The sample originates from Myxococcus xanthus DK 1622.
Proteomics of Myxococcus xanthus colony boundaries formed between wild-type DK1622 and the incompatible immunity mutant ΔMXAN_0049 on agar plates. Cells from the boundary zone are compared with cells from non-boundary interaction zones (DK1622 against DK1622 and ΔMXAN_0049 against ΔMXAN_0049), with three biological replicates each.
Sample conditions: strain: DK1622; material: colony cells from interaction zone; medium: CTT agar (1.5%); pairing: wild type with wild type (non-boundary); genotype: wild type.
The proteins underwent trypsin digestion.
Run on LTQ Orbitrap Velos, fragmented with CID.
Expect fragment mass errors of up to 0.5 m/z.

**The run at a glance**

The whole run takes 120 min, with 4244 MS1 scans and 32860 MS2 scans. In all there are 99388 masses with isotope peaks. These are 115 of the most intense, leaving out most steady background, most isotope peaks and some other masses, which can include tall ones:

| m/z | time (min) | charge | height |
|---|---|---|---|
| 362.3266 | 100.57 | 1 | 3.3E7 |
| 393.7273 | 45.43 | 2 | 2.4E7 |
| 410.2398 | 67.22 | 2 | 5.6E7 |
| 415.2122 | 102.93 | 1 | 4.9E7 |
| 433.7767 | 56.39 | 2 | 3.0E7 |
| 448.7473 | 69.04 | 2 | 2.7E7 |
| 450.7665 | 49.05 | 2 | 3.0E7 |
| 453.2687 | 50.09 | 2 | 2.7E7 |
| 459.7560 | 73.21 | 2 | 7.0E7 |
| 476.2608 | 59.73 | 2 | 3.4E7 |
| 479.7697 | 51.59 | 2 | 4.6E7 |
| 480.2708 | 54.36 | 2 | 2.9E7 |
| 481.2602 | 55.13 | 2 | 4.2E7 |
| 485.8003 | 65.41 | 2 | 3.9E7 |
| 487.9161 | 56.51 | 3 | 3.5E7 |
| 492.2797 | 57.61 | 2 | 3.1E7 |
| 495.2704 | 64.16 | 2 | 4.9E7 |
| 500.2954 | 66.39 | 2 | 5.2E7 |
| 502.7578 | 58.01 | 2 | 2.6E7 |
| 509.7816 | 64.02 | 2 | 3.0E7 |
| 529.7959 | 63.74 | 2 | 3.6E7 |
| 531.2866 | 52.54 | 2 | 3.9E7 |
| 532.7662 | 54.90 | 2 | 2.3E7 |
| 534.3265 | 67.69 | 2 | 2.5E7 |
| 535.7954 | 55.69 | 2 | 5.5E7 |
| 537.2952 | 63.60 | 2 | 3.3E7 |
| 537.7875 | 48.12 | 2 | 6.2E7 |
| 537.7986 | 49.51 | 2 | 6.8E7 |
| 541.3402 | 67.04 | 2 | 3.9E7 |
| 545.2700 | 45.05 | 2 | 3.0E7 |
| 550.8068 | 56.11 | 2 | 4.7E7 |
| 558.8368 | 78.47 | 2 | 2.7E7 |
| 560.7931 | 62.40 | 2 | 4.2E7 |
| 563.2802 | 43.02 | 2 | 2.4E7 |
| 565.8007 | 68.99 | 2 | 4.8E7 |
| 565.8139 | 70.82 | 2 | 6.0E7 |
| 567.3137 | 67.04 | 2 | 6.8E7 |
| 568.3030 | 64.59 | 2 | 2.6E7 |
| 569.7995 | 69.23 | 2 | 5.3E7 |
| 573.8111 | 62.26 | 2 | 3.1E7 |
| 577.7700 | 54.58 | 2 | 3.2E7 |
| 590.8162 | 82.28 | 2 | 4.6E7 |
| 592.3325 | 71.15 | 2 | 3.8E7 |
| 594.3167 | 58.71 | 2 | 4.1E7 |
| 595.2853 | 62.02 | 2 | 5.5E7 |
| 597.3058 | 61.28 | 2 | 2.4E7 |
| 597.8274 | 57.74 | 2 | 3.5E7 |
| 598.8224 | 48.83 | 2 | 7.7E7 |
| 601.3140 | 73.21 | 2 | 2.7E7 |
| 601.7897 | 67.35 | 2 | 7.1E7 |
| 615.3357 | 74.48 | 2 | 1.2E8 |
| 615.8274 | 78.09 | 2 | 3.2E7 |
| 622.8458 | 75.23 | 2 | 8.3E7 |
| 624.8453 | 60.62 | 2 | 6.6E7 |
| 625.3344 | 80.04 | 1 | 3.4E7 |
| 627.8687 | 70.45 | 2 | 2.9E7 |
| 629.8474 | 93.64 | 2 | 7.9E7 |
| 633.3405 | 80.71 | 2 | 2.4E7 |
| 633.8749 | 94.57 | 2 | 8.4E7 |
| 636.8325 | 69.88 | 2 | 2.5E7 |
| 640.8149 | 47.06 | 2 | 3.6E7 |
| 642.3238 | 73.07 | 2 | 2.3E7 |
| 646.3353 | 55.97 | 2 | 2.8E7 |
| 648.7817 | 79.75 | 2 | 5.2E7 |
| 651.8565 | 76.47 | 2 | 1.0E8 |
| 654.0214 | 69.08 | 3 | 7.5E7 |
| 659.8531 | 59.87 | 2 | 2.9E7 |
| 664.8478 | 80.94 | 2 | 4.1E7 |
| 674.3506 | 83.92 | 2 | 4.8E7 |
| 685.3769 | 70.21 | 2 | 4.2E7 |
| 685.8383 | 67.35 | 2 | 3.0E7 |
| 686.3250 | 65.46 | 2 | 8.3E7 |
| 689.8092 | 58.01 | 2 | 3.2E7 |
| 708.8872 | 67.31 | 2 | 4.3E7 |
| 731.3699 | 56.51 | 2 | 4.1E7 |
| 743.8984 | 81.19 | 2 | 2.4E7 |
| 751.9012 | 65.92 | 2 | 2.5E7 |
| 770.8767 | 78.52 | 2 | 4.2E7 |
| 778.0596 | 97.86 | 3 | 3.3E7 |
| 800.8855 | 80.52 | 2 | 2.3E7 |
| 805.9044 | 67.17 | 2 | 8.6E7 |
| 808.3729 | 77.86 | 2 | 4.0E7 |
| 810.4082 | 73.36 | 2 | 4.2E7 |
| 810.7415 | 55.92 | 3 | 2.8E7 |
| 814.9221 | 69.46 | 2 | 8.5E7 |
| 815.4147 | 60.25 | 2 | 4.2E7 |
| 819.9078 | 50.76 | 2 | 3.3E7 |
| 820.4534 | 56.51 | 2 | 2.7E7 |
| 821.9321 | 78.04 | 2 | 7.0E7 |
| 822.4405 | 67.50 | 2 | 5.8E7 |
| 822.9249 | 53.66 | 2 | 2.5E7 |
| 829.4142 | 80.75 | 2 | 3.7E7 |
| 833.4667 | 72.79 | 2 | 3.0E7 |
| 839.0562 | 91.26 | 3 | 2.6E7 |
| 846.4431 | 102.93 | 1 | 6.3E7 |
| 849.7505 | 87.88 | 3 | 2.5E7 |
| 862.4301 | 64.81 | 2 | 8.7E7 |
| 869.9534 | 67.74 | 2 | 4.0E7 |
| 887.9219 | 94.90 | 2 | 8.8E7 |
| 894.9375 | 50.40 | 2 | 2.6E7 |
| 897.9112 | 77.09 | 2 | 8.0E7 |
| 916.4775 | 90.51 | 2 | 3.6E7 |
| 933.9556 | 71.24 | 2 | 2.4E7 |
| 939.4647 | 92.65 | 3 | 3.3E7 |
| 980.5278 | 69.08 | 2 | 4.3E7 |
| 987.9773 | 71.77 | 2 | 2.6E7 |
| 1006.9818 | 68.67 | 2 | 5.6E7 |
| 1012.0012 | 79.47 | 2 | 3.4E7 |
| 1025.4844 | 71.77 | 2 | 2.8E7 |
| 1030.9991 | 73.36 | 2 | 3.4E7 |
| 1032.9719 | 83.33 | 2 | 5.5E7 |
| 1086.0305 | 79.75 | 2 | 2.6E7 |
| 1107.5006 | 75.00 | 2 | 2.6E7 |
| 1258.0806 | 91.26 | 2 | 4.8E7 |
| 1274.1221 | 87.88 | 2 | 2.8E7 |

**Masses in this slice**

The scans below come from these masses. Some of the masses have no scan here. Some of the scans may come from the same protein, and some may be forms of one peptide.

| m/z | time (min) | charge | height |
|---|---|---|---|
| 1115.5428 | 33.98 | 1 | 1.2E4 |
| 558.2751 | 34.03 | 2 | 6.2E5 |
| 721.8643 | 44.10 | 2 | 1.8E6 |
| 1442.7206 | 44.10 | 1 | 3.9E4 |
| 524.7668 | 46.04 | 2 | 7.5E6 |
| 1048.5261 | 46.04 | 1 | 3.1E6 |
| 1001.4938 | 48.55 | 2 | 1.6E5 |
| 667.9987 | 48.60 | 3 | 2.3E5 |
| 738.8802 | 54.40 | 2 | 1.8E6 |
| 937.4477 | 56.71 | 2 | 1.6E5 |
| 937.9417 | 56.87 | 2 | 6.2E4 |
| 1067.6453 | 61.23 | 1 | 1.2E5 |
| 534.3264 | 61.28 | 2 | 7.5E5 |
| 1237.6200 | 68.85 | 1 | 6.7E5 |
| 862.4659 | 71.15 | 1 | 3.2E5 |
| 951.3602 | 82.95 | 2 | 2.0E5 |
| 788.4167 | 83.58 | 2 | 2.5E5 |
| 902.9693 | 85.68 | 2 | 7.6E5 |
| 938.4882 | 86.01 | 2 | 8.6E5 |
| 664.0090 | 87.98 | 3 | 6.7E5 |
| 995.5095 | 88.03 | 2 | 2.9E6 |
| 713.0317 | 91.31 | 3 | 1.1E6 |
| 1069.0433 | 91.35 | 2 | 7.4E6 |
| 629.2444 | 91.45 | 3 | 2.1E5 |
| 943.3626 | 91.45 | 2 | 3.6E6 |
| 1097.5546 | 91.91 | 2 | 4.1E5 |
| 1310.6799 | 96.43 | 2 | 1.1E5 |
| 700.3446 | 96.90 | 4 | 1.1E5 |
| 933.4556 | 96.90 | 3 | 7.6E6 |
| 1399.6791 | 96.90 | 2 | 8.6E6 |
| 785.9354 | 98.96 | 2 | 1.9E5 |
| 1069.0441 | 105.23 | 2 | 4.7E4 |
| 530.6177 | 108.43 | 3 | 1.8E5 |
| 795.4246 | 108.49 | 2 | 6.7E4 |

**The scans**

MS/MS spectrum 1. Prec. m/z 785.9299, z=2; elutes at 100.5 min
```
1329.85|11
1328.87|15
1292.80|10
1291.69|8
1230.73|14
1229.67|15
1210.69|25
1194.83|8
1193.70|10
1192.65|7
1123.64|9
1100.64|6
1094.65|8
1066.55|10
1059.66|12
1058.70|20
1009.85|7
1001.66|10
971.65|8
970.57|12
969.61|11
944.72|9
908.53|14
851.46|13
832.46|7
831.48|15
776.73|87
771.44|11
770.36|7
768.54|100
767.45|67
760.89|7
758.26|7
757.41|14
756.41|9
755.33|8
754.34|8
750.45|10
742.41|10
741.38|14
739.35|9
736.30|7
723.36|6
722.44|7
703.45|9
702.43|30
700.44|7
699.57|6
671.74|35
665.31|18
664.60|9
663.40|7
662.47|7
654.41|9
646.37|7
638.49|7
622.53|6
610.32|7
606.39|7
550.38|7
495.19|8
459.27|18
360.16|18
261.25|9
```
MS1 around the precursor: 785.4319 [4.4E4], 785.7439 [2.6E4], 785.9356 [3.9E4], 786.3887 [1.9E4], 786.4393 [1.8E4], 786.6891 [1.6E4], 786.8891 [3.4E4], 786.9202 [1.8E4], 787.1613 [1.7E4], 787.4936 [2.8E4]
Top hit: QIVGNGGLEGSVVVNK with an M+1 precursor
Posterior probability: 0.80
Alternatives: QIVGN(deam)GGLEGSVVVNK (0.10)
Ions assigned (best match): y2 = 261.25; y3 = 360.16; y4 = 459.27; y7 = 702.43; y8 = 831.48; y10 = 1001.66; y11 = 1058.70; y13 = 1229.67; y14 = 1328.87; b8 = 739.35; b13 = 1210.69; y13-H2O(2+) = 606.39; b5-NH3 = 495.19; b8-NH3 = 722.44; b9-NH3 = 851.46; b10-NH3 = 908.53; b12-NH3 = 1094.65; b13-H2O = 1192.65; b13-NH3 = 1193.70; b14-H2O = 1291.69; b14-NH3 = 1292.80; prec-H2O(2+) = 776.73; y7 isotope = 703.45; y8 isotope = 832.46; y11 isotope = 1059.66; b13-NH3 isotope = 1194.83; y13 isotope = 1230.73; y14 isotope = 1329.85

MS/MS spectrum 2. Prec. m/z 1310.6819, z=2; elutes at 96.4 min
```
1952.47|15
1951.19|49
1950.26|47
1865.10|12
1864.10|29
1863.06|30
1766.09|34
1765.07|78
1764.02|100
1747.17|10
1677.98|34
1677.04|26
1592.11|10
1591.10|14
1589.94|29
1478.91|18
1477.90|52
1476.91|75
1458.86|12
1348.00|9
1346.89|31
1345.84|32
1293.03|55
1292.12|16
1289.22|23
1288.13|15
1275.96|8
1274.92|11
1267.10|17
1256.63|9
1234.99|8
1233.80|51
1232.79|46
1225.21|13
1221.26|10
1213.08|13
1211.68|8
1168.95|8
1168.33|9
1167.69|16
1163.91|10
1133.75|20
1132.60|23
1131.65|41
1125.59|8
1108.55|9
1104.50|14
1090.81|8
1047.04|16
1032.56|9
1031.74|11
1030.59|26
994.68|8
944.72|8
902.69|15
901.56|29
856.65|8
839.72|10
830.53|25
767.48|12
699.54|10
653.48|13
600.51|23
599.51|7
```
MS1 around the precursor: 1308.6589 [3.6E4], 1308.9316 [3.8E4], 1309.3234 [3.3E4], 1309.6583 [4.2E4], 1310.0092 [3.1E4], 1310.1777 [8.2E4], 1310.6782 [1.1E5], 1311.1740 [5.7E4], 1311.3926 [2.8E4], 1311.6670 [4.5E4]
Top hit: TALQNAASVSSLMLTTEAMVAERPK with an M+1 precursor
Posterior probability: 0.99
Alternatives: none found
Ions assigned: y5 = 600.51; y6 = 699.54; y7 = 830.53; y8 = 901.56; y10 = 1131.65; y11 = 1232.79; y12 = 1345.84; y13 = 1476.91; y15 = 1677.04; y16 = 1764.02; y17 = 1863.06; y18 = 1950.26; y22(2+) = 1167.69; b6 = 599.51; b9 = 856.65; y13-H2O = 1458.86; b7-NH3 = 653.48; b12-H2O = 1125.59; b11 or y9 = 1030.59; y14 or b16 = 1589.94; y8 isotope = 902.69; y10 isotope = 1132.60; y12 isotope = 1346.89; y13 isotope = 1477.90; y15 isotope = 1677.98; y16 isotope = 1765.07; y17 isotope = 1864.10; y18 isotope = 1951.19

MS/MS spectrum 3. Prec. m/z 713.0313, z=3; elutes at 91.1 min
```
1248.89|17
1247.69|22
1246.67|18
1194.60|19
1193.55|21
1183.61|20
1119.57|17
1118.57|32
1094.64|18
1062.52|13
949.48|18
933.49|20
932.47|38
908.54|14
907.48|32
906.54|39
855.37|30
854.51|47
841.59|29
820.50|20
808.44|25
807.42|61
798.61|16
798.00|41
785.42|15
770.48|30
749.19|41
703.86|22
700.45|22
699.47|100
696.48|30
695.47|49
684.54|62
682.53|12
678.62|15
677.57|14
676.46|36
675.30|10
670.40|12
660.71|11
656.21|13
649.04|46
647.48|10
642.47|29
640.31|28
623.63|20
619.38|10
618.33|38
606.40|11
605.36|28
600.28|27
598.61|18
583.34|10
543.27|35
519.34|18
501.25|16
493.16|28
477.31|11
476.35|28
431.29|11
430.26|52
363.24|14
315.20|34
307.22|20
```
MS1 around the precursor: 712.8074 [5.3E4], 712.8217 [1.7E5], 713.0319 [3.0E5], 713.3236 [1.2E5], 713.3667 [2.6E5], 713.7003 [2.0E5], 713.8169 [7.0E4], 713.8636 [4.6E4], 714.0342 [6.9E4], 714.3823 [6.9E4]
Top hit: FNAATGTYEDLLAAGVIDPAK
Posterior probability: 0.90
Alternatives: none found
Ions assigned: y3 = 315.20; y4 = 430.26; y5 = 543.27; y6 = 642.47; y7 = 699.47; y8 = 770.48; y9 = 841.59; b11 = 1183.61; b12(2+) = 649.04; b13(2+) = 684.54; b16(2+) = 798.00; b17(2+) = 854.51; y4 isotope = 431.29; y7 isotope = 700.45

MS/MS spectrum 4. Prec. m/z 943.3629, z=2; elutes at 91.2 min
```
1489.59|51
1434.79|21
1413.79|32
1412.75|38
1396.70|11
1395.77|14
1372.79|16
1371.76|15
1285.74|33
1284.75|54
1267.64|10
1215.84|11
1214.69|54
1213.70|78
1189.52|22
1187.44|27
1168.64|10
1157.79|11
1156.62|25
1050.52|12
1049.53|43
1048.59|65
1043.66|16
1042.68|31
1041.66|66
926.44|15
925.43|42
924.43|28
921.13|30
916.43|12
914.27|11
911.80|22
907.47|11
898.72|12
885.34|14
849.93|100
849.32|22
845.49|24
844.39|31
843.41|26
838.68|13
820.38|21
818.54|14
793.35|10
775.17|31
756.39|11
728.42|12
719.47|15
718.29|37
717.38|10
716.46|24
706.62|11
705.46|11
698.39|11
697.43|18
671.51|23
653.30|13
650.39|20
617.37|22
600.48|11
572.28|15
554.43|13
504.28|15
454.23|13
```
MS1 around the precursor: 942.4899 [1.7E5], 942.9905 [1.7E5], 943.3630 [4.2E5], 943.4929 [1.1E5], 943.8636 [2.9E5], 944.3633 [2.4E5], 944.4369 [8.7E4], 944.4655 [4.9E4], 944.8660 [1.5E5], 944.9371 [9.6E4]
Top hit: DLPAGGGMGGMGGMGGMGGMGM
Posterior probability: 0.90
Alternatives: none found
Ions assigned: y8 = 697.43; y10 = 885.34; y14 = 1187.44; y18 = 1489.59; b5 = 454.23; b9 = 756.39; b14 = 1189.52; a9 = 728.42

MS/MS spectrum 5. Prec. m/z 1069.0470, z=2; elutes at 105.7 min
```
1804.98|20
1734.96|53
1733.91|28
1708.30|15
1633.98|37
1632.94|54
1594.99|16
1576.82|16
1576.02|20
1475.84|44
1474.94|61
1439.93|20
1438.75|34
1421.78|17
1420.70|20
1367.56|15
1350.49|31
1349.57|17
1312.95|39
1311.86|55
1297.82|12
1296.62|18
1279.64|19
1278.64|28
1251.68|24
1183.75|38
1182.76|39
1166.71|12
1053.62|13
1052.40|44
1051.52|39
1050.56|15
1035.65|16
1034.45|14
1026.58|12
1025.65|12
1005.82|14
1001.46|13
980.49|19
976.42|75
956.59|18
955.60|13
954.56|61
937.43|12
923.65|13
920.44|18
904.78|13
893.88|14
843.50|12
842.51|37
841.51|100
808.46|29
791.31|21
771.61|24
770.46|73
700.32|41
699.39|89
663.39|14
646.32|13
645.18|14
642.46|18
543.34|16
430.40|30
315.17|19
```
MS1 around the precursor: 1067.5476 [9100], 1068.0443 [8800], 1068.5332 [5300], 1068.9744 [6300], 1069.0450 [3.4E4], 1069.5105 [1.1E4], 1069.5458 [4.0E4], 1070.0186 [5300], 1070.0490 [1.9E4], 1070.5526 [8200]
Same neutral mass as scan 3, at another charge, but 15 min later. Recurring here: that scan's y4, y5, y6, y7, y8 and y9.
Top hit: FNAATGTYEDLLAAGVIDPAK
Posterior probability: 0.99
Alternatives: none found
Ions assigned: y4 = 430.40; y5 = 543.34; y6 = 642.46; y7 = 699.39; y8 = 770.46; y9 = 841.51; y10 = 954.56; y12 = 1182.76; y13 = 1311.86; y14 = 1474.94; y15 = 1576.02; y16 = 1632.94; y17 = 1733.91; b7 = 663.39; b12 = 1296.62; b13 = 1367.56; b14 = 1438.75; b16 = 1594.99; b7-H2O = 645.18; b8-H2O = 808.46; b9-H2O = 937.43; b11-NH3 = 1166.71; b12-H2O = 1278.64; b13-H2O = 1349.57; b14-H2O = 1420.70; y3 or b3-H2O = 315.17; y18 or b18-H2O = 1804.98; y7 isotope = 700.32; y8 isotope = 771.61; y9 isotope = 842.51; b12 isotope = 1297.82; y13 isotope = 1312.95; b14 isotope = 1439.93; y14 isotope = 1475.84; y16 isotope = 1633.98

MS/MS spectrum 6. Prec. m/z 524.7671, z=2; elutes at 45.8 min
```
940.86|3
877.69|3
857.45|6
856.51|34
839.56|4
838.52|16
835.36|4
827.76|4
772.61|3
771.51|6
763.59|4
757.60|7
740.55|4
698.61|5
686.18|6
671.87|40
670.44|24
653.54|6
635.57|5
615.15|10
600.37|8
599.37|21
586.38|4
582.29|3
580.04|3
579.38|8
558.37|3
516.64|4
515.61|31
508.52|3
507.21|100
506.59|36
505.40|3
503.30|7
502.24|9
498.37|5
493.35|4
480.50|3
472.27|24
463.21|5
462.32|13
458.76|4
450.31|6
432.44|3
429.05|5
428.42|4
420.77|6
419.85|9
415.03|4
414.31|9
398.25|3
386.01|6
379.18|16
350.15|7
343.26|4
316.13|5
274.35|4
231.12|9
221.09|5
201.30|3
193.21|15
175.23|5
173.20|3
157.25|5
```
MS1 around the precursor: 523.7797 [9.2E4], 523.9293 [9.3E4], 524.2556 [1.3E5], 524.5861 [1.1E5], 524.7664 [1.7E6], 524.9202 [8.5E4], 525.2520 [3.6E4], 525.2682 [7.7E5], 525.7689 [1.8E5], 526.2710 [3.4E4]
Top hit: TALQNAASVSS
Posterior probability: 0.99
Alternatives: none found
Ions assigned: y2 = 193.21; y4 = 379.18; y5 = 450.31; b2 = 173.20; b4 = 414.31; b6 = 599.37; b7 = 670.44; b9 = 856.51; y2-H2O = 175.23; b6-NH3 = 582.29; b9-H2O = 838.52; prec-H2O(2+) = 515.61; b6 isotope = 600.37; b9 isotope = 857.45

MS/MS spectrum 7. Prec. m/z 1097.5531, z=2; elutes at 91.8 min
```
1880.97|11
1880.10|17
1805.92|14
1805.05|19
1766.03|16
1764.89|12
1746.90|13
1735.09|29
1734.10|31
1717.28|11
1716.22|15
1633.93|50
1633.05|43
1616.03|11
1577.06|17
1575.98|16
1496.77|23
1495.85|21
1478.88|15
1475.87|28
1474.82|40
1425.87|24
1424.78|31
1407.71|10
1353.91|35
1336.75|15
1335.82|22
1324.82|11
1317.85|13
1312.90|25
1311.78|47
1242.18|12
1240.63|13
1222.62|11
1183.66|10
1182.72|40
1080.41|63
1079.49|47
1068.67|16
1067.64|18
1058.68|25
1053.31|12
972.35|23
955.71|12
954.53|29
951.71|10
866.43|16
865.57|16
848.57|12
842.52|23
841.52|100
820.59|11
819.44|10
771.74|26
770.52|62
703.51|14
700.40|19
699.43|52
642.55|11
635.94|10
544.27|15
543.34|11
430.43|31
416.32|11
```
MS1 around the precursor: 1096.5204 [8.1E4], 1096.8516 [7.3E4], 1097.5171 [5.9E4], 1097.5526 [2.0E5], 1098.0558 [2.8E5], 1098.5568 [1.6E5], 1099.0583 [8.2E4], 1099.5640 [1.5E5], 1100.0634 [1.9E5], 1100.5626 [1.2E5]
Relative to scan 5, the neutral mass is about 57.01 Da heavier. Shared peaks include scan 5's y9, y10, y12, y13, y14, y15, y16 and y17. Shifted by that mass: scan 5's b13 to 1424.78 (b14 here), b14 to 1495.85 (b15 here).
Top hit: GFNAATGTYEDLLAAGVIDPAK
Posterior probability: 0.99
Alternatives: none found
Ions assigned: y4 = 430.43; y5 = 543.34; y6 = 642.55; y7 = 699.43; y8 = 770.52; y9 = 841.52; y10 = 954.53; y11 = 1067.64; y12 = 1182.72; y13 = 1311.78; y14 = 1474.82; y15 = 1575.98; y16 = 1633.05; y17 = 1734.10; y18 = 1805.05; b12 = 1240.63; b14 = 1424.78; b15 = 1495.85; b18 = 1764.89; b19 = 1880.10; b6-H2O = 544.27; b8-NH3 = 703.51; b9-H2O = 865.57; b12-H2O = 1222.62; b14-NH3 = 1407.71; b17-H2O = 1633.93; b18-H2O = 1746.90; y7 isotope = 700.40; y9 isotope = 842.52; y10 isotope = 955.71; y12 isotope = 1183.66; y13 isotope = 1312.90; b14 isotope = 1425.87; y14 isotope = 1475.87; b15 isotope = 1496.77; y15 isotope = 1577.06; y17 isotope = 1735.09; b18 isotope = 1766.03; y18 isotope = 1805.92; b19 isotope = 1880.97

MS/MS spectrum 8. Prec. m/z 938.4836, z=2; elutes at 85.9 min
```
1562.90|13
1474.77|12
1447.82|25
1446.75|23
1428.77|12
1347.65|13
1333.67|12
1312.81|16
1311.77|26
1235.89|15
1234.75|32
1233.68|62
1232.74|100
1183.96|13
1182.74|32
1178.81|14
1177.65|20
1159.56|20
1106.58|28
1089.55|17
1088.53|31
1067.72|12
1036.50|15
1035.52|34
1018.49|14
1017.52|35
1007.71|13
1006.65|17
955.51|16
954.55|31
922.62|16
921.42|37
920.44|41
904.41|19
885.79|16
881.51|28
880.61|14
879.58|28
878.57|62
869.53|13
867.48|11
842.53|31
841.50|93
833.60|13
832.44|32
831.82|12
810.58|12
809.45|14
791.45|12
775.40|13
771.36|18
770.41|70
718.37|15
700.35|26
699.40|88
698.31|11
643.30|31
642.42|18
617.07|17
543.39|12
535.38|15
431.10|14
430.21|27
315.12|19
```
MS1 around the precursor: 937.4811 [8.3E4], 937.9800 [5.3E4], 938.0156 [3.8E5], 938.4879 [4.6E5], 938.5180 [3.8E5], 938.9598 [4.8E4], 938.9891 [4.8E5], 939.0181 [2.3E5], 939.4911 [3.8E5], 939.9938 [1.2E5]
Compared with scan 3, this peptide measures about 261.12 Da lighter. Shared peaks include that scan's y3, y4, y5, y6, y7, y8 and y9.
Top hit: AATGTYEDLLAAGVIDPAK
Posterior probability: 0.99
Alternatives: none found
Ions assigned: y3 = 315.12; y4 = 430.21; y5 = 543.39; y6 = 642.42; y7 = 699.40; y8 = 770.41; y9 = 841.50; y10 = 954.55; y11 = 1067.72; y12 = 1182.74; y13 = 1311.77; y14 = 1474.77; y17(2+) = 867.48; b8 = 809.45; b10 = 1035.52; b11 = 1106.58; b12 = 1177.65; b14 = 1333.67; b15 = 1446.75; b8-H2O = 791.45; b9-H2O = 904.41; b10-H2O = 1017.52; b11-H2O = 1088.53; b12-H2O = 1159.56; b15-H2O = 1428.77; y7 isotope = 700.35; y8 isotope = 771.36; y9 isotope = 842.53; y10 isotope = 955.51; b10-H2O isotope = 1018.49; b10 isotope = 1036.50; b11-H2O isotope = 1089.55; b12 isotope = 1178.81; y13 isotope = 1312.81; b15 isotope = 1447.82

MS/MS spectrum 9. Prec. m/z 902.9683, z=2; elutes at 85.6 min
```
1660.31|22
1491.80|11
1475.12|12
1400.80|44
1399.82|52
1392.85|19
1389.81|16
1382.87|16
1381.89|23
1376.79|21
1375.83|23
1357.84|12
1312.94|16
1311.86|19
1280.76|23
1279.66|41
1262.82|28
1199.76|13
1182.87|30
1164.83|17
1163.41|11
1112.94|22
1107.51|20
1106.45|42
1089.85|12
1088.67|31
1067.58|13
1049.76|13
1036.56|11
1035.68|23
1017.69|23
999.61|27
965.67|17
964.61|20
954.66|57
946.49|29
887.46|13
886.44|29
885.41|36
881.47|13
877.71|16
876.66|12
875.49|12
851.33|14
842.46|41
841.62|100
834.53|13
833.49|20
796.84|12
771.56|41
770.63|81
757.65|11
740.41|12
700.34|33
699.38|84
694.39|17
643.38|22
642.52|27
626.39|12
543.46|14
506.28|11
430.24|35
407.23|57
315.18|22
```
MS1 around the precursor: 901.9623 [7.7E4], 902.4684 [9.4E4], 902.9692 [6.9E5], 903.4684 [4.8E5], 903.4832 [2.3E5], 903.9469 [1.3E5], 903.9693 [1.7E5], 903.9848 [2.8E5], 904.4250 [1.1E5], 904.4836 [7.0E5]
Against scan 8, the neutral mass is about 71.03 Da lighter. Recurring here: that scan's y7, y8, y9, y10, y11, y12, y13 and y14. Shifted by that mass: scan 8's b10 to 964.61 (b9 here), b11 to 1035.68 (b10 here), b12 to 1106.45 (b11 here), b14 to 1262.82 (b13 here), b15 to 1375.83 (b14 here).
Top hit: ATGTYEDLLAAGVIDPAK
Posterior probability: 0.99
Alternatives: none found
Ions assigned: y3 = 315.18; y4 = 430.24; y5 = 543.46; y6 = 642.52; y7 = 699.38; y8 = 770.63; y9 = 841.62; y10 = 954.66; y11 = 1067.58; y12 = 1182.87; y13 = 1311.86; y14 = 1475.12; b8 = 851.33; b9 = 964.61; b10 = 1035.68; b11 = 1106.45; b13 = 1262.82; b14 = 1375.83; y11-H2O = 1049.76; y12-H2O = 1164.83; b8-H2O = 833.49; b9-H2O = 946.49; b10-H2O = 1017.69; b11-H2O = 1088.67; b14-H2O = 1357.84; y7 isotope = 700.34; y8 isotope = 771.56; b8-H2O isotope = 834.53; y9 isotope = 842.46; b10 isotope = 1036.56; b11-H2O isotope = 1089.85; b11 isotope = 1107.51; y13 isotope = 1312.94; b14 isotope = 1376.79

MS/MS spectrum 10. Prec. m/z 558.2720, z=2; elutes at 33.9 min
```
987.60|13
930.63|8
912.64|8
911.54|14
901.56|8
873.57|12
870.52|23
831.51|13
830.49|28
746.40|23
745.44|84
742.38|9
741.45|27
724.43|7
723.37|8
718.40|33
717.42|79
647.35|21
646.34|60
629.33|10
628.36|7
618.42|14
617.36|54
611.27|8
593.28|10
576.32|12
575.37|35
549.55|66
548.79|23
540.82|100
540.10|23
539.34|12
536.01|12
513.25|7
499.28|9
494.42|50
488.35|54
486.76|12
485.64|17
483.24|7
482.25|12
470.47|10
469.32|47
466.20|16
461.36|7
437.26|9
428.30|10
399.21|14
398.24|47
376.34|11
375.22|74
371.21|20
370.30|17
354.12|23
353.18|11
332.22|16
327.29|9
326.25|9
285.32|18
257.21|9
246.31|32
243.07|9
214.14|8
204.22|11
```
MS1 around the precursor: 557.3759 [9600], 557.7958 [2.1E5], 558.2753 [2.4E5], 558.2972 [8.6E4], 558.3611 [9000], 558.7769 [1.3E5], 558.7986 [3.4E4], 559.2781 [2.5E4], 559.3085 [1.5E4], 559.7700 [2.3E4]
Top hit: GAGGQQEIEAR
Posterior probability: 0.99
Alternatives: none found
Ions assigned: y2 = 246.31; y3 = 375.22; y4 = 488.35; y5 = 617.36; y6 = 745.44; y7 = 873.57; y7(2+) = 437.26; y8 = 930.63; y9 = 987.60; y9(2+) = 494.42; b4 = 243.07; b5 = 371.21; b6 = 499.28; b7 = 628.36; b8 = 741.45; b9 = 870.52; b5-H2O = 353.18; b5-NH3 = 354.12; b6-NH3 = 482.25; b7-NH3 = 611.27; b8-H2O = 723.37; prec-H2O(2+) = 549.55; y3 isotope = 376.34; y5 isotope = 618.42; b8 isotope = 742.38; y6 isotope = 746.40

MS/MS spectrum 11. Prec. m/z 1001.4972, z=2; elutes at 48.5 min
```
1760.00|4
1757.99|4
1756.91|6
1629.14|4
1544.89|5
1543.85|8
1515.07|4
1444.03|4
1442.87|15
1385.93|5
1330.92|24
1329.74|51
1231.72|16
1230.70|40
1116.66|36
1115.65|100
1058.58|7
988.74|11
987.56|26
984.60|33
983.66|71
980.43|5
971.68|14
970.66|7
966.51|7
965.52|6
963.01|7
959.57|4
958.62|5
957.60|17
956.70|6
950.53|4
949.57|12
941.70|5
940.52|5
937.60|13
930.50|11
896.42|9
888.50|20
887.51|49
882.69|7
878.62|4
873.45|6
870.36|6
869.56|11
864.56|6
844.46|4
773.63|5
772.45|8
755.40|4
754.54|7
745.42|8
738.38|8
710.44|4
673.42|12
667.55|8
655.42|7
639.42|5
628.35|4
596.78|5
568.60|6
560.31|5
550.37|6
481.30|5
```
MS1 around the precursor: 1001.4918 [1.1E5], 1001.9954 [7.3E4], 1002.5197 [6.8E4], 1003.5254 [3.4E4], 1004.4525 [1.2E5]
Relative to scan 10, this peptide measures about 886.45 Da heavier. Shared peaks include that scan's y6, y7, y8 and y9. Moved by the same mass, divided by the ion's charge: scan 10's b9 to 1756.91 (b17 here), y9(2+) to 937.60 (y18(2+) here).
Top hit: KDNTTIVDGAGGQQEIEAR
Posterior probability: 0.99
Alternatives: none found
Ions assigned: y6 = 745.42; y7 = 873.45; y8 = 930.50; y9 = 987.56; y10 = 1058.58; y11 = 1115.65; y12 = 1230.70; y13 = 1329.74; y14 = 1442.87; y15 = 1543.85; y18(2+) = 937.60; b5 = 560.31; b6 = 673.42; b7 = 772.45; b8 = 887.51; b17 = 1756.91; b6-H2O = 655.42; b7-H2O = 754.54; b8-H2O = 869.56; b7 isotope = 773.63; b8 isotope = 888.50; y9 isotope = 988.74; y11 isotope = 1116.66; y12 isotope = 1231.72; y13 isotope = 1330.92; y14 isotope = 1444.03; y15 isotope = 1544.89; b17 isotope = 1757.99

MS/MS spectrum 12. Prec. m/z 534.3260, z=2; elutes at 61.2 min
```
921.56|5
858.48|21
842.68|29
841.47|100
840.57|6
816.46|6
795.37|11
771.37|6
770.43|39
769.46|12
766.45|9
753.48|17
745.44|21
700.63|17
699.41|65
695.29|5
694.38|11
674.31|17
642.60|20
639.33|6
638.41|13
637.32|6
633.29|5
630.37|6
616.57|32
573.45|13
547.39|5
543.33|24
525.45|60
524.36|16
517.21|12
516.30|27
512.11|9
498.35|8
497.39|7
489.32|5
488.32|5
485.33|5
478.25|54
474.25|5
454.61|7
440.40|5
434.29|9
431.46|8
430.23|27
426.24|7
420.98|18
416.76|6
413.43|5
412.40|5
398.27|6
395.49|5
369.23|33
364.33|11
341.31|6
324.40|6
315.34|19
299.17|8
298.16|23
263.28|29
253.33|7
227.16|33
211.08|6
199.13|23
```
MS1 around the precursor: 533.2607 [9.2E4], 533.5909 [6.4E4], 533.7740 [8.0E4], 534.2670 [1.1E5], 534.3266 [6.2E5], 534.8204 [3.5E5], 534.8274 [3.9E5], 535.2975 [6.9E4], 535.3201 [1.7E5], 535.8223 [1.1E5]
Relative to scan 9, the neutral mass is about 737.28 Da lighter. Shared peaks include scan 9's y3, y4, y5, y7, y8 and y9. Moved by the same mass: scan 9's b9 to 227.16 (b2 here), b10 to 298.16 (b3 here), b11 to 369.23 (b4 here), b14 to 638.41 (b7 here).
Top hit: LLAAGVIDPAK
Posterior probability: 0.99
Alternatives: none found
Ions assigned: y3 = 315.34; y4 = 430.23; y5 = 543.33; y7 = 699.41; y8 = 770.43; y9 = 841.47; y10(2+) = 478.25; b2 = 227.16; b3 = 298.16; b4 = 369.23; b5 = 426.24; b7 = 638.41; b8 = 753.48; b10 = 921.56; a2 = 199.13; a5 = 398.27; a6 = 497.39; prec-H2O(2+) = 525.45; b7 isotope = 639.33; y8 isotope = 771.37

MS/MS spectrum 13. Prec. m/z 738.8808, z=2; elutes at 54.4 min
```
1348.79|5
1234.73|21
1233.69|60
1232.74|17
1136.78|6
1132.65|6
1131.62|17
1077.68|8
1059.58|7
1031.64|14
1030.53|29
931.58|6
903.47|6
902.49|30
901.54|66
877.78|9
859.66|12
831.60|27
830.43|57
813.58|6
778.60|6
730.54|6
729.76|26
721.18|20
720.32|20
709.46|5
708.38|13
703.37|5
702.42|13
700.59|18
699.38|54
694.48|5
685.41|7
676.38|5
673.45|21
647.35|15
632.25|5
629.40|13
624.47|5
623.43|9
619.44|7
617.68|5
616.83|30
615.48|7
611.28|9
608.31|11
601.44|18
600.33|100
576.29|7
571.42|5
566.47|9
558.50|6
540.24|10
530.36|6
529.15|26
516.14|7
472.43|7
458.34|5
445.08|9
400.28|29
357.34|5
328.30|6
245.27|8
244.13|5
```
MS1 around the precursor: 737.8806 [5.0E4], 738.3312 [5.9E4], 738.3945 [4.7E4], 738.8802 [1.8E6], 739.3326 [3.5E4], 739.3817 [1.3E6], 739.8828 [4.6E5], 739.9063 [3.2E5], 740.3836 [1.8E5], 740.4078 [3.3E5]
Top hit: MLTTEAMVAERPK
Posterior probability: 0.99
Alternatives: none found
Ions assigned: y2 = 244.13; y3 = 400.28; y5 = 600.33; y6 = 699.38; y7 = 830.43; y8 = 901.54; y9 = 1030.53; y10 = 1131.62; y10(2+) = 566.47; y11 = 1232.74; y11(2+) = 616.83; y12(2+) = 673.45; b2 = 245.27; b5 = 576.29; b6 = 647.35; b11 = 1233.69; y7-NH3 = 813.58; b3-H2O = 328.30; b6-H2O = 629.40; b10-H2O = 1059.58; prec-H2O(2+) = 729.76; y5 isotope = 601.44; y7 isotope = 831.60; y8 isotope = 902.49; y9 isotope = 1031.64; y10 isotope = 1132.65; b11 isotope = 1234.73

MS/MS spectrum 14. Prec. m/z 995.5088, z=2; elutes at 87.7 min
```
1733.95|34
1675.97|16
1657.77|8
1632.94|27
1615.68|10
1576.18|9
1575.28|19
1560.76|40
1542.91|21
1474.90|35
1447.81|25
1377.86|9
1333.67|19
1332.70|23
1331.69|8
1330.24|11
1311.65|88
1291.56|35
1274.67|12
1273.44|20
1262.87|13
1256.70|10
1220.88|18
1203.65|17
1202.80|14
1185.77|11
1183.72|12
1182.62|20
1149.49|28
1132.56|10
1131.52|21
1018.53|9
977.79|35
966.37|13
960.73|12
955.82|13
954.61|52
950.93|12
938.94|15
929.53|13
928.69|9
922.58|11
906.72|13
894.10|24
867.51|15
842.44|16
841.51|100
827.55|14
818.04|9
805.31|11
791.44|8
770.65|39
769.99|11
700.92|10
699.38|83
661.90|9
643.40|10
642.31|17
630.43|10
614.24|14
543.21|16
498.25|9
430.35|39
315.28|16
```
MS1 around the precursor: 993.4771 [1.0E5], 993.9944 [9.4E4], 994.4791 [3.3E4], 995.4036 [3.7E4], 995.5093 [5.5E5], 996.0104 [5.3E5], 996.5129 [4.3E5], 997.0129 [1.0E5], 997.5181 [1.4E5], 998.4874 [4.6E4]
Relative to scan 8, the neutral mass is about 114.05 Da heavier. The peaks in common include that scan's y7, y8, y9, y10, y12, y13, y14 and y17(2+). Shifted by that mass: that scan's b10 to 1149.49 (b11 here), b12 to 1291.56 (b13 here), b14 to 1447.81 (b15 here), b15 to 1560.76 (b16 here).
Top hit: NAATGTYEDLLAAGVIDPAK
Posterior probability: 0.99
Alternatives: none found
Ions assigned: y3 = 315.28; y4 = 430.35; y5 = 543.21; y6 = 642.31; y7 = 699.38; y8 = 770.65; y9 = 841.51; y10 = 954.61; y12 = 1182.62; y13 = 1311.65; y14 = 1474.90; y16 = 1632.94; y17 = 1733.95; y17(2+) = 867.51; b11 = 1149.49; b13 = 1291.56; b15 = 1447.81; b16 = 1560.76; b17 = 1675.97; b6-H2O = 498.25; b8-NH3 = 791.44; b10-H2O = 1018.53; b11-H2O = 1131.52; b12-NH3 = 1203.65; b14-NH3 = 1331.69; b16-H2O = 1542.91; b17-H2O = 1657.77; y9 isotope = 842.44; y12 isotope = 1183.72

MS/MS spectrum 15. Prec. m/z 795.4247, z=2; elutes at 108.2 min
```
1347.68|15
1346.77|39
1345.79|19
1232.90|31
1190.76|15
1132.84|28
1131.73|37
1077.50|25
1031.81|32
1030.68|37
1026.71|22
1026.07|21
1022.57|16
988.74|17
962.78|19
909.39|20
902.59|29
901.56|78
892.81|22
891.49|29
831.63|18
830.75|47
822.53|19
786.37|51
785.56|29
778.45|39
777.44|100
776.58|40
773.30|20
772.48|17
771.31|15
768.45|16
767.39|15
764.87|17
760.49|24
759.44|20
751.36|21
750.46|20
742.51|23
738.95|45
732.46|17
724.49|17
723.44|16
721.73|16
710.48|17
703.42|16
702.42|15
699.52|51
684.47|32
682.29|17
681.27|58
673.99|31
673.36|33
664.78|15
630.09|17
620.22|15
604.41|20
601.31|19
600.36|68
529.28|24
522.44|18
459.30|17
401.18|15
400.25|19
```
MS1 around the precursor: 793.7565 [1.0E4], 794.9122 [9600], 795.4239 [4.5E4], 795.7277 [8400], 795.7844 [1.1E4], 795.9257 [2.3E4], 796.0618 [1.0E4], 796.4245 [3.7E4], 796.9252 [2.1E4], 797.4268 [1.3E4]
Relative to scan 13, the neutral mass is about 113.09 Da heavier. Shared peaks include that scan's y5, y6, y7, y8, y9, y10, y11 and y12(2+). Moved by the same mass: scan 13's b6 to 760.49 (b7 here), b11 to 1346.77 (b12 here).
Top hit: LMLTTEAMVAERPK
Posterior probability: 0.99
Alternatives: none found
Ions assigned: y3 = 400.25; y4 = 529.28; y5 = 600.36; y6 = 699.52; y7 = 830.75; y8 = 901.56; y9 = 1030.68; y10 = 1131.73; y11 = 1232.90; y12 = 1345.79; y12(2+) = 673.36; y13(2+) = 738.95; b4 = 459.30; b7 = 760.49; b8 = 891.49; b11 = 1190.76; b12 = 1346.77; b7-H2O = 742.51; prec-H2O(2+) = 786.37; y5 isotope = 601.31; y7 isotope = 831.63; y8 isotope = 902.59; y10 isotope = 1132.84; b12 isotope = 1347.68

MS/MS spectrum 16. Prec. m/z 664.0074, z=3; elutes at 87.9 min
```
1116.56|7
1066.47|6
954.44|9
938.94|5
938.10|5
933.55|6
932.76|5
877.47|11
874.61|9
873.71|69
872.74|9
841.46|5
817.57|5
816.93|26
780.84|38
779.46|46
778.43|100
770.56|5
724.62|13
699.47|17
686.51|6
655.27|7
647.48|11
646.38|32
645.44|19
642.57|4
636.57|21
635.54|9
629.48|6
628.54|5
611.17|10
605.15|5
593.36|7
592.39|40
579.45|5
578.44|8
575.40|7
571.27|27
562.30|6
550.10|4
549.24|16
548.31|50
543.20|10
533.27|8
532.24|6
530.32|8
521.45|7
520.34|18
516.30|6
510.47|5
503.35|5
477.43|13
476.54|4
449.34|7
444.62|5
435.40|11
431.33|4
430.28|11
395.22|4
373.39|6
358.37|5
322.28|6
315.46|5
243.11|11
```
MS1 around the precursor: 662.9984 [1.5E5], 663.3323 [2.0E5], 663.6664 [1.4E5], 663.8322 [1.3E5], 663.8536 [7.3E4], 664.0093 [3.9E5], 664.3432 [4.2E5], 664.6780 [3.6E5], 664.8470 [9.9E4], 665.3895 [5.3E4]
The same neutral mass as scan 14, in a different charge state and at about the same time. Recurring here: that scan's y4, y5, y7, y8, y9 and y10.
Top hit: NAATGTYEDLLAAGVIDPAK
Posterior probability: 0.99
Alternatives: none found
Ions assigned: y4 = 430.28; y5 = 543.20; y7 = 699.47; y8 = 770.56; y9 = 841.46; y10 = 954.44; y16(2+) = 816.93; b6 = 516.30; b11(2+) = 575.40; b12(2+) = 611.17; b13(2+) = 646.38; b15(2+) = 724.62; b16(2+) = 780.84; y4 isotope = 431.33

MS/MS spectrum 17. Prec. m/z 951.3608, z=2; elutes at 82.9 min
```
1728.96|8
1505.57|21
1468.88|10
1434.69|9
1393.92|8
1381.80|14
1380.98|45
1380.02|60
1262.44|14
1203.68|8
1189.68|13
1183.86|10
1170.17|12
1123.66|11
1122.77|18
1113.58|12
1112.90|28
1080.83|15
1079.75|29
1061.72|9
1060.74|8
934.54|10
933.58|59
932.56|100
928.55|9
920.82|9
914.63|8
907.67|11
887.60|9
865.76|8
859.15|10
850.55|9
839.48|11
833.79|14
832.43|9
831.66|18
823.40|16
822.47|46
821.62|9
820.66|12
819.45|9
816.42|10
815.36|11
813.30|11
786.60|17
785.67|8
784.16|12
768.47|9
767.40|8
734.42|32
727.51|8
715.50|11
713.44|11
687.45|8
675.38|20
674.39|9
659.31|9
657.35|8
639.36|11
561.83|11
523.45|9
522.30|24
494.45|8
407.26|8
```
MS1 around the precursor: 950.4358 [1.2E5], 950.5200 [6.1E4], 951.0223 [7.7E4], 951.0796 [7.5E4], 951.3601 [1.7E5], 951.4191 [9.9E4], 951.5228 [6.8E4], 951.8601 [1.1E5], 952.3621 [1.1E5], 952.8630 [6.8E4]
Top hit: DLPAGGGMGGMGGMGGMGGM(ox)GM
Posterior probability: 0.35
Alternatives: DLPAGGGMGGMGGMGGM(ox)GGMGM (0.15)
Ions assigned (best match): y8 = 713.44; y14 = 1203.68; y18 = 1505.57; b10 = 813.30; b14 = 1189.68; b17 = 1434.69; b6-NH3 = 494.45; a10 = 785.67

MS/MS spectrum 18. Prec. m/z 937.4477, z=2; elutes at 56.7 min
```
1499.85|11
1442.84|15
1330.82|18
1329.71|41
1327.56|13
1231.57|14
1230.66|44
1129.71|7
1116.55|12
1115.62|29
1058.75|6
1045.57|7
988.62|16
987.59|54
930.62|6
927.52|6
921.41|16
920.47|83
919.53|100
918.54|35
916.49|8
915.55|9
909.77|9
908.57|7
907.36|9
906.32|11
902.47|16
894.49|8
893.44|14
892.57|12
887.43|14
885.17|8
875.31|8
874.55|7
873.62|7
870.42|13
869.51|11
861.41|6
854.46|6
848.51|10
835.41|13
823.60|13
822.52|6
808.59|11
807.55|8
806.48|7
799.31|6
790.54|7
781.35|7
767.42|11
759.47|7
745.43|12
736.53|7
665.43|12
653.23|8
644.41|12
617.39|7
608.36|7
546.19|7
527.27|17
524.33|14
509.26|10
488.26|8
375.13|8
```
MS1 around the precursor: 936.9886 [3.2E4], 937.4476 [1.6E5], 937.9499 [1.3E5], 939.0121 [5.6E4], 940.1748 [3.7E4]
Relative to scan 11, the neutral mass is about 128.10 Da lighter. The peaks in common include that scan's y6, y7, y8, y9, y11, y12, y13 and y14. Moved by the same mass: scan 11's b7 to 644.41 (b6 here), b8 to 759.47 (b7 here).
Top hit: DNTTIVDGAGGQQEIEAR
Posterior probability: 0.99
Alternatives: none found
Ions assigned: y3 = 375.13; y4 = 488.26; y5 = 617.39; y6 = 745.43; y7 = 873.62; y8 = 930.62; y9 = 987.59; y11 = 1115.62; y12 = 1230.66; y13 = 1329.71; y13(2+) = 665.43; y14 = 1442.84; b6 = 644.41; b7 = 759.47; b9 = 887.43; b12 = 1129.71; b15 = 1499.85; b5-H2O = 527.27; b8-NH3 = 799.31; b9-H2O = 869.51; b9-NH3 = 870.42; b10-NH3 = 927.52; y9 isotope = 988.62; y11 isotope = 1116.55; y12 isotope = 1231.57; y13 isotope = 1330.82

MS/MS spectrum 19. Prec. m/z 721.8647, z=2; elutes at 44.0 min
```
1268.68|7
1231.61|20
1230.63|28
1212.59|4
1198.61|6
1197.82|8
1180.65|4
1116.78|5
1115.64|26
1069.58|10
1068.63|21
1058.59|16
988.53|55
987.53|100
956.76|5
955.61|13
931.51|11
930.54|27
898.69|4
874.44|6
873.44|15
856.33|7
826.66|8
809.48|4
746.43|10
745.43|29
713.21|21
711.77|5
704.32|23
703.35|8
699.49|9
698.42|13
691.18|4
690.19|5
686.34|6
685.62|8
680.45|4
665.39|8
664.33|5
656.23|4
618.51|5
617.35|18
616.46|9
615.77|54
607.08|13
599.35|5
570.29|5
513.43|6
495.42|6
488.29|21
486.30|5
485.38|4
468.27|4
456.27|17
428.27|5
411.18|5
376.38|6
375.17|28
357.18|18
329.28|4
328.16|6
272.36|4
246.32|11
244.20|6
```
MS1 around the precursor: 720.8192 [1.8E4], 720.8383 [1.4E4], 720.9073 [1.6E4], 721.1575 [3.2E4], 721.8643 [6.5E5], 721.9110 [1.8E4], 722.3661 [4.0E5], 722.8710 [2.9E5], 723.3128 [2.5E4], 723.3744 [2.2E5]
Relative to scan 10, this peptide measures about 327.19 Da heavier. Shared peaks include that scan's y2, y3, y4, y5, y6, y7, y8 and y9. Shifted by that mass: that scan's b4 to 570.29 (b7 here), b5 to 698.42 (b8 here), b7 to 955.61 (b10 here), b8 to 1068.63 (b11 here).
Top hit: IVDGAGGQQEIEAR
Posterior probability: 0.99
Alternatives: none found
Ions assigned: y2 = 246.32; y3 = 375.17; y4 = 488.29; y5 = 617.35; y6 = 745.43; y7 = 873.44; y8 = 930.54; y9 = 987.53; y10 = 1058.59; y11 = 1115.64; y12 = 1230.63; y12(2+) = 615.77; y13(2+) = 665.39; b3 = 328.16; b5 = 456.27; b6 = 513.43; b7 = 570.29; b8 = 698.42; b10 = 955.61; b11 = 1068.63; b13 = 1268.68; y5-H2O = 599.35; y12-H2O = 1212.59; y12-H2O(2+) = 607.08; b6-H2O = 495.42; b8-H2O = 680.45; b9-NH3 = 809.48; b12-NH3 = 1180.65; a5 = 428.27; a4 or y3-H2O = 357.18; prec-H2O(2+) = 713.21; y5 isotope = 618.51; y6 isotope = 746.43; y7 isotope = 874.44; y8 isotope = 931.51; b10 isotope = 956.76; y9 isotope = 988.53; b11 isotope = 1069.58; y11 isotope = 1116.78; y12 isotope = 1231.61

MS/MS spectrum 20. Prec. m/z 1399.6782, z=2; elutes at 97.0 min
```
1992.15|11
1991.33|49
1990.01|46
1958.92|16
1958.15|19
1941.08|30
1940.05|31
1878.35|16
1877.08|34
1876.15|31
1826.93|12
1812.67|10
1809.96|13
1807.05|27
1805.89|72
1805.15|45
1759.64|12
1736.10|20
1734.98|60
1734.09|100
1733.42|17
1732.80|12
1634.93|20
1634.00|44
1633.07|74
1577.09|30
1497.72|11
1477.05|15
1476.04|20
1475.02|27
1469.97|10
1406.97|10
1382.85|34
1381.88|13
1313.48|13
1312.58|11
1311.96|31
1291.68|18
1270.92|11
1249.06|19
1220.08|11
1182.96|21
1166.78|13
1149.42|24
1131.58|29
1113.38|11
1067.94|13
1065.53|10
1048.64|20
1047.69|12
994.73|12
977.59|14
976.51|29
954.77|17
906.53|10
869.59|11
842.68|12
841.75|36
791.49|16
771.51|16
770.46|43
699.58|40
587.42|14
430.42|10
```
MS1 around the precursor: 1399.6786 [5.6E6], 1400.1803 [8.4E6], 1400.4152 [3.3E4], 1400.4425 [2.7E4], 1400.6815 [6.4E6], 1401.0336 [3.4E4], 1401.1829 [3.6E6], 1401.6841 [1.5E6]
Compared with scan 7, the neutral mass is about 604.25 Da heavier. Shared peaks include scan 7's y10, y11, y12, y13, y14, y16, y17 and y18.
Top hit: ESSGPFGFNAATGTYEDLLAAGVIDPAK
Posterior probability: 0.99
Alternatives: none found
Ions assigned: y4 = 430.42; y7 = 699.58; y8 = 770.46; y9 = 841.75; y10 = 954.77; y11 = 1067.94; y12 = 1182.96; y13 = 1311.96; y14 = 1475.02; y16 = 1633.07; y17 = 1734.09; y18 = 1805.15; y19 = 1876.15; y24(2+) = 1220.08; b10 = 994.73; b11 = 1065.53; b12 = 1166.78; b19 = 1958.15; b6-H2O = 587.42; b8-H2O = 791.49; b9-NH3 = 906.53; b10-H2O = 976.51; b11-H2O = 1047.69; b11-NH3 = 1048.64; b18-H2O = 1826.93; b19-H2O = 1940.05; y8 isotope = 771.51; y9 isotope = 842.68; y14 isotope = 1476.04; y16 isotope = 1634.00; y17 isotope = 1734.98; y19 isotope = 1877.08; b19-H2O isotope = 1941.08

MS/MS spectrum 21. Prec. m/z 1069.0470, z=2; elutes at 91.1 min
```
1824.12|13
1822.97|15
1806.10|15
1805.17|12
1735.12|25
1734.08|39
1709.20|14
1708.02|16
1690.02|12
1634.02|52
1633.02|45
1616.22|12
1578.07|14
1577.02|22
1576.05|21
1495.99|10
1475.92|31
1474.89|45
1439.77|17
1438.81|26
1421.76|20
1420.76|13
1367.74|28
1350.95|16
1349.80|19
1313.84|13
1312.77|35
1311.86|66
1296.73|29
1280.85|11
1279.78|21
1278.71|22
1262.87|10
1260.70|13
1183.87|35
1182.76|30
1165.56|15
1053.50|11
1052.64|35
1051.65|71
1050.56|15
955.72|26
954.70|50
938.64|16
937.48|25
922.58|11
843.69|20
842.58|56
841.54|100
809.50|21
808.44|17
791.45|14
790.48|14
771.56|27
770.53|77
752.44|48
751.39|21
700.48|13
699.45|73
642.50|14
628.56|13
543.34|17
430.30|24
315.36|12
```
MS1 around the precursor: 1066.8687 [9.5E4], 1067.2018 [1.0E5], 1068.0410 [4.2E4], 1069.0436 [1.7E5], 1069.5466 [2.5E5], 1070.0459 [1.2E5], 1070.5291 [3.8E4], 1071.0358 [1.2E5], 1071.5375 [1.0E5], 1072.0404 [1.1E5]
The same precursor as scan 5, but 15 min earlier. Recurring here: scan 5's y9, y10, y12, y13, y14, y15, y16 and y17.
Top hit: FNAATGTYEDLLAAGVIDPAK
Posterior probability: 0.99
Alternatives: none found
Ions assigned: y3 = 315.36; y4 = 430.30; y5 = 543.34; y6 = 642.50; y7 = 699.45; y8 = 770.53; y9 = 841.54; y10 = 954.70; y12 = 1182.76; y13 = 1311.86; y14 = 1474.89; y15 = 1576.05; y16 = 1633.02; y17 = 1734.08; y18 = 1805.17; b12 = 1296.73; b13 = 1367.74; b14 = 1438.81; b17 = 1708.02; b18 = 1822.97; b8-H2O = 808.44; b8-NH3 = 809.50; b9-H2O = 937.48; b11-H2O = 1165.56; b12-H2O = 1278.71; b13-H2O = 1349.80; b14-H2O = 1420.76; b14-NH3 = 1421.76; b17-H2O = 1690.02; y7 isotope = 700.48; y8 isotope = 771.56; y9 isotope = 842.58; b9-H2O isotope = 938.64; y10 isotope = 955.72; b12-H2O isotope = 1279.78; y13 isotope = 1312.77; b13-H2O isotope = 1350.95; b14 isotope = 1439.77; y14 isotope = 1475.92; y16 isotope = 1634.02; b17 isotope = 1709.20; y17 isotope = 1735.12; b18 isotope = 1824.12

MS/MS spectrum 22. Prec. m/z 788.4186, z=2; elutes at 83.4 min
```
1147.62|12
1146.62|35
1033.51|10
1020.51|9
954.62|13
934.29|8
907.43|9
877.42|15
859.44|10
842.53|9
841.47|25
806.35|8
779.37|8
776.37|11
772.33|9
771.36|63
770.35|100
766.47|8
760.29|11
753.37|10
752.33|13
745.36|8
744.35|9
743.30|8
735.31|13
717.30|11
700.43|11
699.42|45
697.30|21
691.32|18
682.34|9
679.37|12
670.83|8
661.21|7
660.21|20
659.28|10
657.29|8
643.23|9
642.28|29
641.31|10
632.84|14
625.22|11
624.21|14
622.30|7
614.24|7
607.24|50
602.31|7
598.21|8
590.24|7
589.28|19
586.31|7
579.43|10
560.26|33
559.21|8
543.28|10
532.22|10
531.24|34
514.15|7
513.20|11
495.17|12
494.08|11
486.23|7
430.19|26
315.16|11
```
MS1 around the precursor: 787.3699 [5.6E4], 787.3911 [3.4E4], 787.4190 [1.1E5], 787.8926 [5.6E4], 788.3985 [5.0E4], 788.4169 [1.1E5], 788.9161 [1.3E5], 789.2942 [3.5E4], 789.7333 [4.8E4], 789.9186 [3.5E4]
Relative to scan 9, this peptide measures about 229.10 Da lighter. The peaks in common include that scan's y3, y4, y5, y6, y7, y8, y9 and y10. Moved by the same mass: scan 9's b8 to 622.30 (b5 here), b9 to 735.31 (b6 here), b10 to 806.35 (b7 here), b11 to 877.42 (b8 here), b13 to 1033.51 (b10 here).
Top hit: TYEDLLAAGVIDPAK
Posterior probability: 0.99
Alternatives: none found
Ions assigned: y3 = 315.16; y4 = 430.19; y5 = 543.28; y6 = 642.28; y7 = 699.42; y8 = 770.35; y9 = 841.47; y10 = 954.62; b5 = 622.30; b6 = 735.31; b7 = 806.35; b8 = 877.42; b10 = 1033.51; b11 = 1146.62; y7-NH3 = 682.34; b6-H2O = 717.30; b8-H2O = 859.44; prec-H2O(2+) = 779.37; y6 isotope = 643.23; y7 isotope = 700.43; y8 isotope = 771.36; y9 isotope = 842.53; b11 isotope = 1147.62

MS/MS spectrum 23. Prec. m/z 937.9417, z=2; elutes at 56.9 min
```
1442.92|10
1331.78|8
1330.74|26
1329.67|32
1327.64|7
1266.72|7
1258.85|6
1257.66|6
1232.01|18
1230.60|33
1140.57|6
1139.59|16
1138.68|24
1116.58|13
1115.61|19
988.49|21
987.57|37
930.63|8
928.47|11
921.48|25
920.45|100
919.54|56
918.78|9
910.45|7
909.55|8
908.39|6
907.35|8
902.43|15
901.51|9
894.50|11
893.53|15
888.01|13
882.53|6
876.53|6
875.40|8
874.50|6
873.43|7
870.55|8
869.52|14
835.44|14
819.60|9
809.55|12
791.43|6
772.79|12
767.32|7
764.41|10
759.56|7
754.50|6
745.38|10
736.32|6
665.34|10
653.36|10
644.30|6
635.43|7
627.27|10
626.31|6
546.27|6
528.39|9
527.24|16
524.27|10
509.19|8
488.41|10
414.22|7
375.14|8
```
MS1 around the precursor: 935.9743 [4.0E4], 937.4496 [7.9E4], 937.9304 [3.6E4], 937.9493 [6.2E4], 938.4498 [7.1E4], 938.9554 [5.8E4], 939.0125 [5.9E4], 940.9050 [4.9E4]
Top hit: DNTTIVDGAGGQQEIEAR with an M+1 precursor
Posterior probability: 0.85
Alternatives: none found
Ions assigned: y3 = 375.14; y4 = 488.41; y6 = 745.38; y7 = 873.43; y8 = 930.63; y9 = 987.57; y11 = 1115.61; y12 = 1230.60; y13 = 1329.67; y13(2+) = 665.34; b6 = 644.30; b7 = 759.56; b13 = 1257.66; b4-H2O = 414.22; b5-H2O = 527.24; b6-H2O = 626.31; b6-NH3 = 627.27; b9-H2O = 869.52; prec-H2O(2+) = 928.47; b9-H2O isotope = 870.55; y9 isotope = 988.49; y11 isotope = 1116.58; y13 isotope = 1330.74

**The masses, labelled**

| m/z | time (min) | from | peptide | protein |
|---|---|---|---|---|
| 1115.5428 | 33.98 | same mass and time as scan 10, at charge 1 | GAGGQQEIEAR | groEL2 |
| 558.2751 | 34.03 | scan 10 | GAGGQQEIEAR | groEL2 |
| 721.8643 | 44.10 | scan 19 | IVDGAGGQQEIEAR | groEL2 |
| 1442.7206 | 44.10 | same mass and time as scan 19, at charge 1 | IVDGAGGQQEIEAR | groEL2 |
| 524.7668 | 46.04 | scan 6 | TALQNAASVSS | groEL2 |
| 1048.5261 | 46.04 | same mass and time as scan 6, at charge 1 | TALQNAASVSS | groEL2 |
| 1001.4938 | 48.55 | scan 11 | KDNTTIVDGAGGQQEIEAR | groEL2 |
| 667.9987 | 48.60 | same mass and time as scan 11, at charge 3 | KDNTTIVDGAGGQQEIEAR | groEL2 |
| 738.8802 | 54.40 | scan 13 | MLTTEAMVAERPK | groEL2 |
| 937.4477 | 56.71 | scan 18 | DNTTIVDGAGGQQEIEAR | groEL2 |
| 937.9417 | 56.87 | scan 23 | DNTTIVDGAGGQQEIEAR with an M+1 precursor | groEL2 |
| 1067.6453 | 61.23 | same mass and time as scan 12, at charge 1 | LLAAGVIDPAK | groEL2 |
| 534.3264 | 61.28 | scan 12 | LLAAGVIDPAK | groEL2 |
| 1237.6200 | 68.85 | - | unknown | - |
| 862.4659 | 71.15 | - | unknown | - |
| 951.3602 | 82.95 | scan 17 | DLPAGGGMGGMGGMGGMGGM(ox)GM (only a guess) | groEL2, if the peptide is right |
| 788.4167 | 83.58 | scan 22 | TYEDLLAAGVIDPAK | groEL2 |
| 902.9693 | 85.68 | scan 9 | ATGTYEDLLAAGVIDPAK | groEL2 |
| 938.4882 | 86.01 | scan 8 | AATGTYEDLLAAGVIDPAK | groEL2 |
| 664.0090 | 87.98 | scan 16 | NAATGTYEDLLAAGVIDPAK | groEL2 |
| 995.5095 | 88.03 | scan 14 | NAATGTYEDLLAAGVIDPAK | groEL2 |
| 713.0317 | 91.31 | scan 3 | FNAATGTYEDLLAAGVIDPAK | groEL2 |
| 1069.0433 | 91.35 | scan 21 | FNAATGTYEDLLAAGVIDPAK | groEL2 |
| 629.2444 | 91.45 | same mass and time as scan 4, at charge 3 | DLPAGGGMGGMGGMGGMGGMGM | groEL2 |
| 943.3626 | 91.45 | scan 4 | DLPAGGGMGGMGGMGGMGGMGM | groEL2 |
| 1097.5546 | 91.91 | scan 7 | GFNAATGTYEDLLAAGVIDPAK | groEL2 |
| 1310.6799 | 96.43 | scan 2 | TALQNAASVSSLMLTTEAMVAERPK with an M+1 precursor | groEL2 |
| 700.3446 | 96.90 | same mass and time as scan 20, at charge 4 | ESSGPFGFNAATGTYEDLLAAGVIDPAK | groEL2 |
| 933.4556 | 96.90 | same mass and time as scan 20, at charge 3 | ESSGPFGFNAATGTYEDLLAAGVIDPAK | groEL2 |
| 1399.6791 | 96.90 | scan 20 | ESSGPFGFNAATGTYEDLLAAGVIDPAK | groEL2 |
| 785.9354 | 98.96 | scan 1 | QIVGNGGLEGSVVVNK with an M+1 precursor (modification uncertain) | groEL2 |
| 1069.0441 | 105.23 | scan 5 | FNAATGTYEDLLAAGVIDPAK | groEL2 |
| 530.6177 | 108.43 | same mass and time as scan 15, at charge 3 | LMLTTEAMVAERPK | groEL2 |
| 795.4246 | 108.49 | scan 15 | LMLTTEAMVAERPK | groEL2 |

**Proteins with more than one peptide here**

- Scans 1, 2, 3, 4, 5, 6, 7, 8, 9, 10, 11, 12, 13, 14, 15, 16, 18, 19, 20, 21, 22 and 23: 18 peptides of Chaperonin GroEL 2 (groEL2, Q1D2S1). These scans cover residues 326-344, 451-466, 469-496, 500-524 and 528-549 of its 549 residues. Scan 17 may belong here too.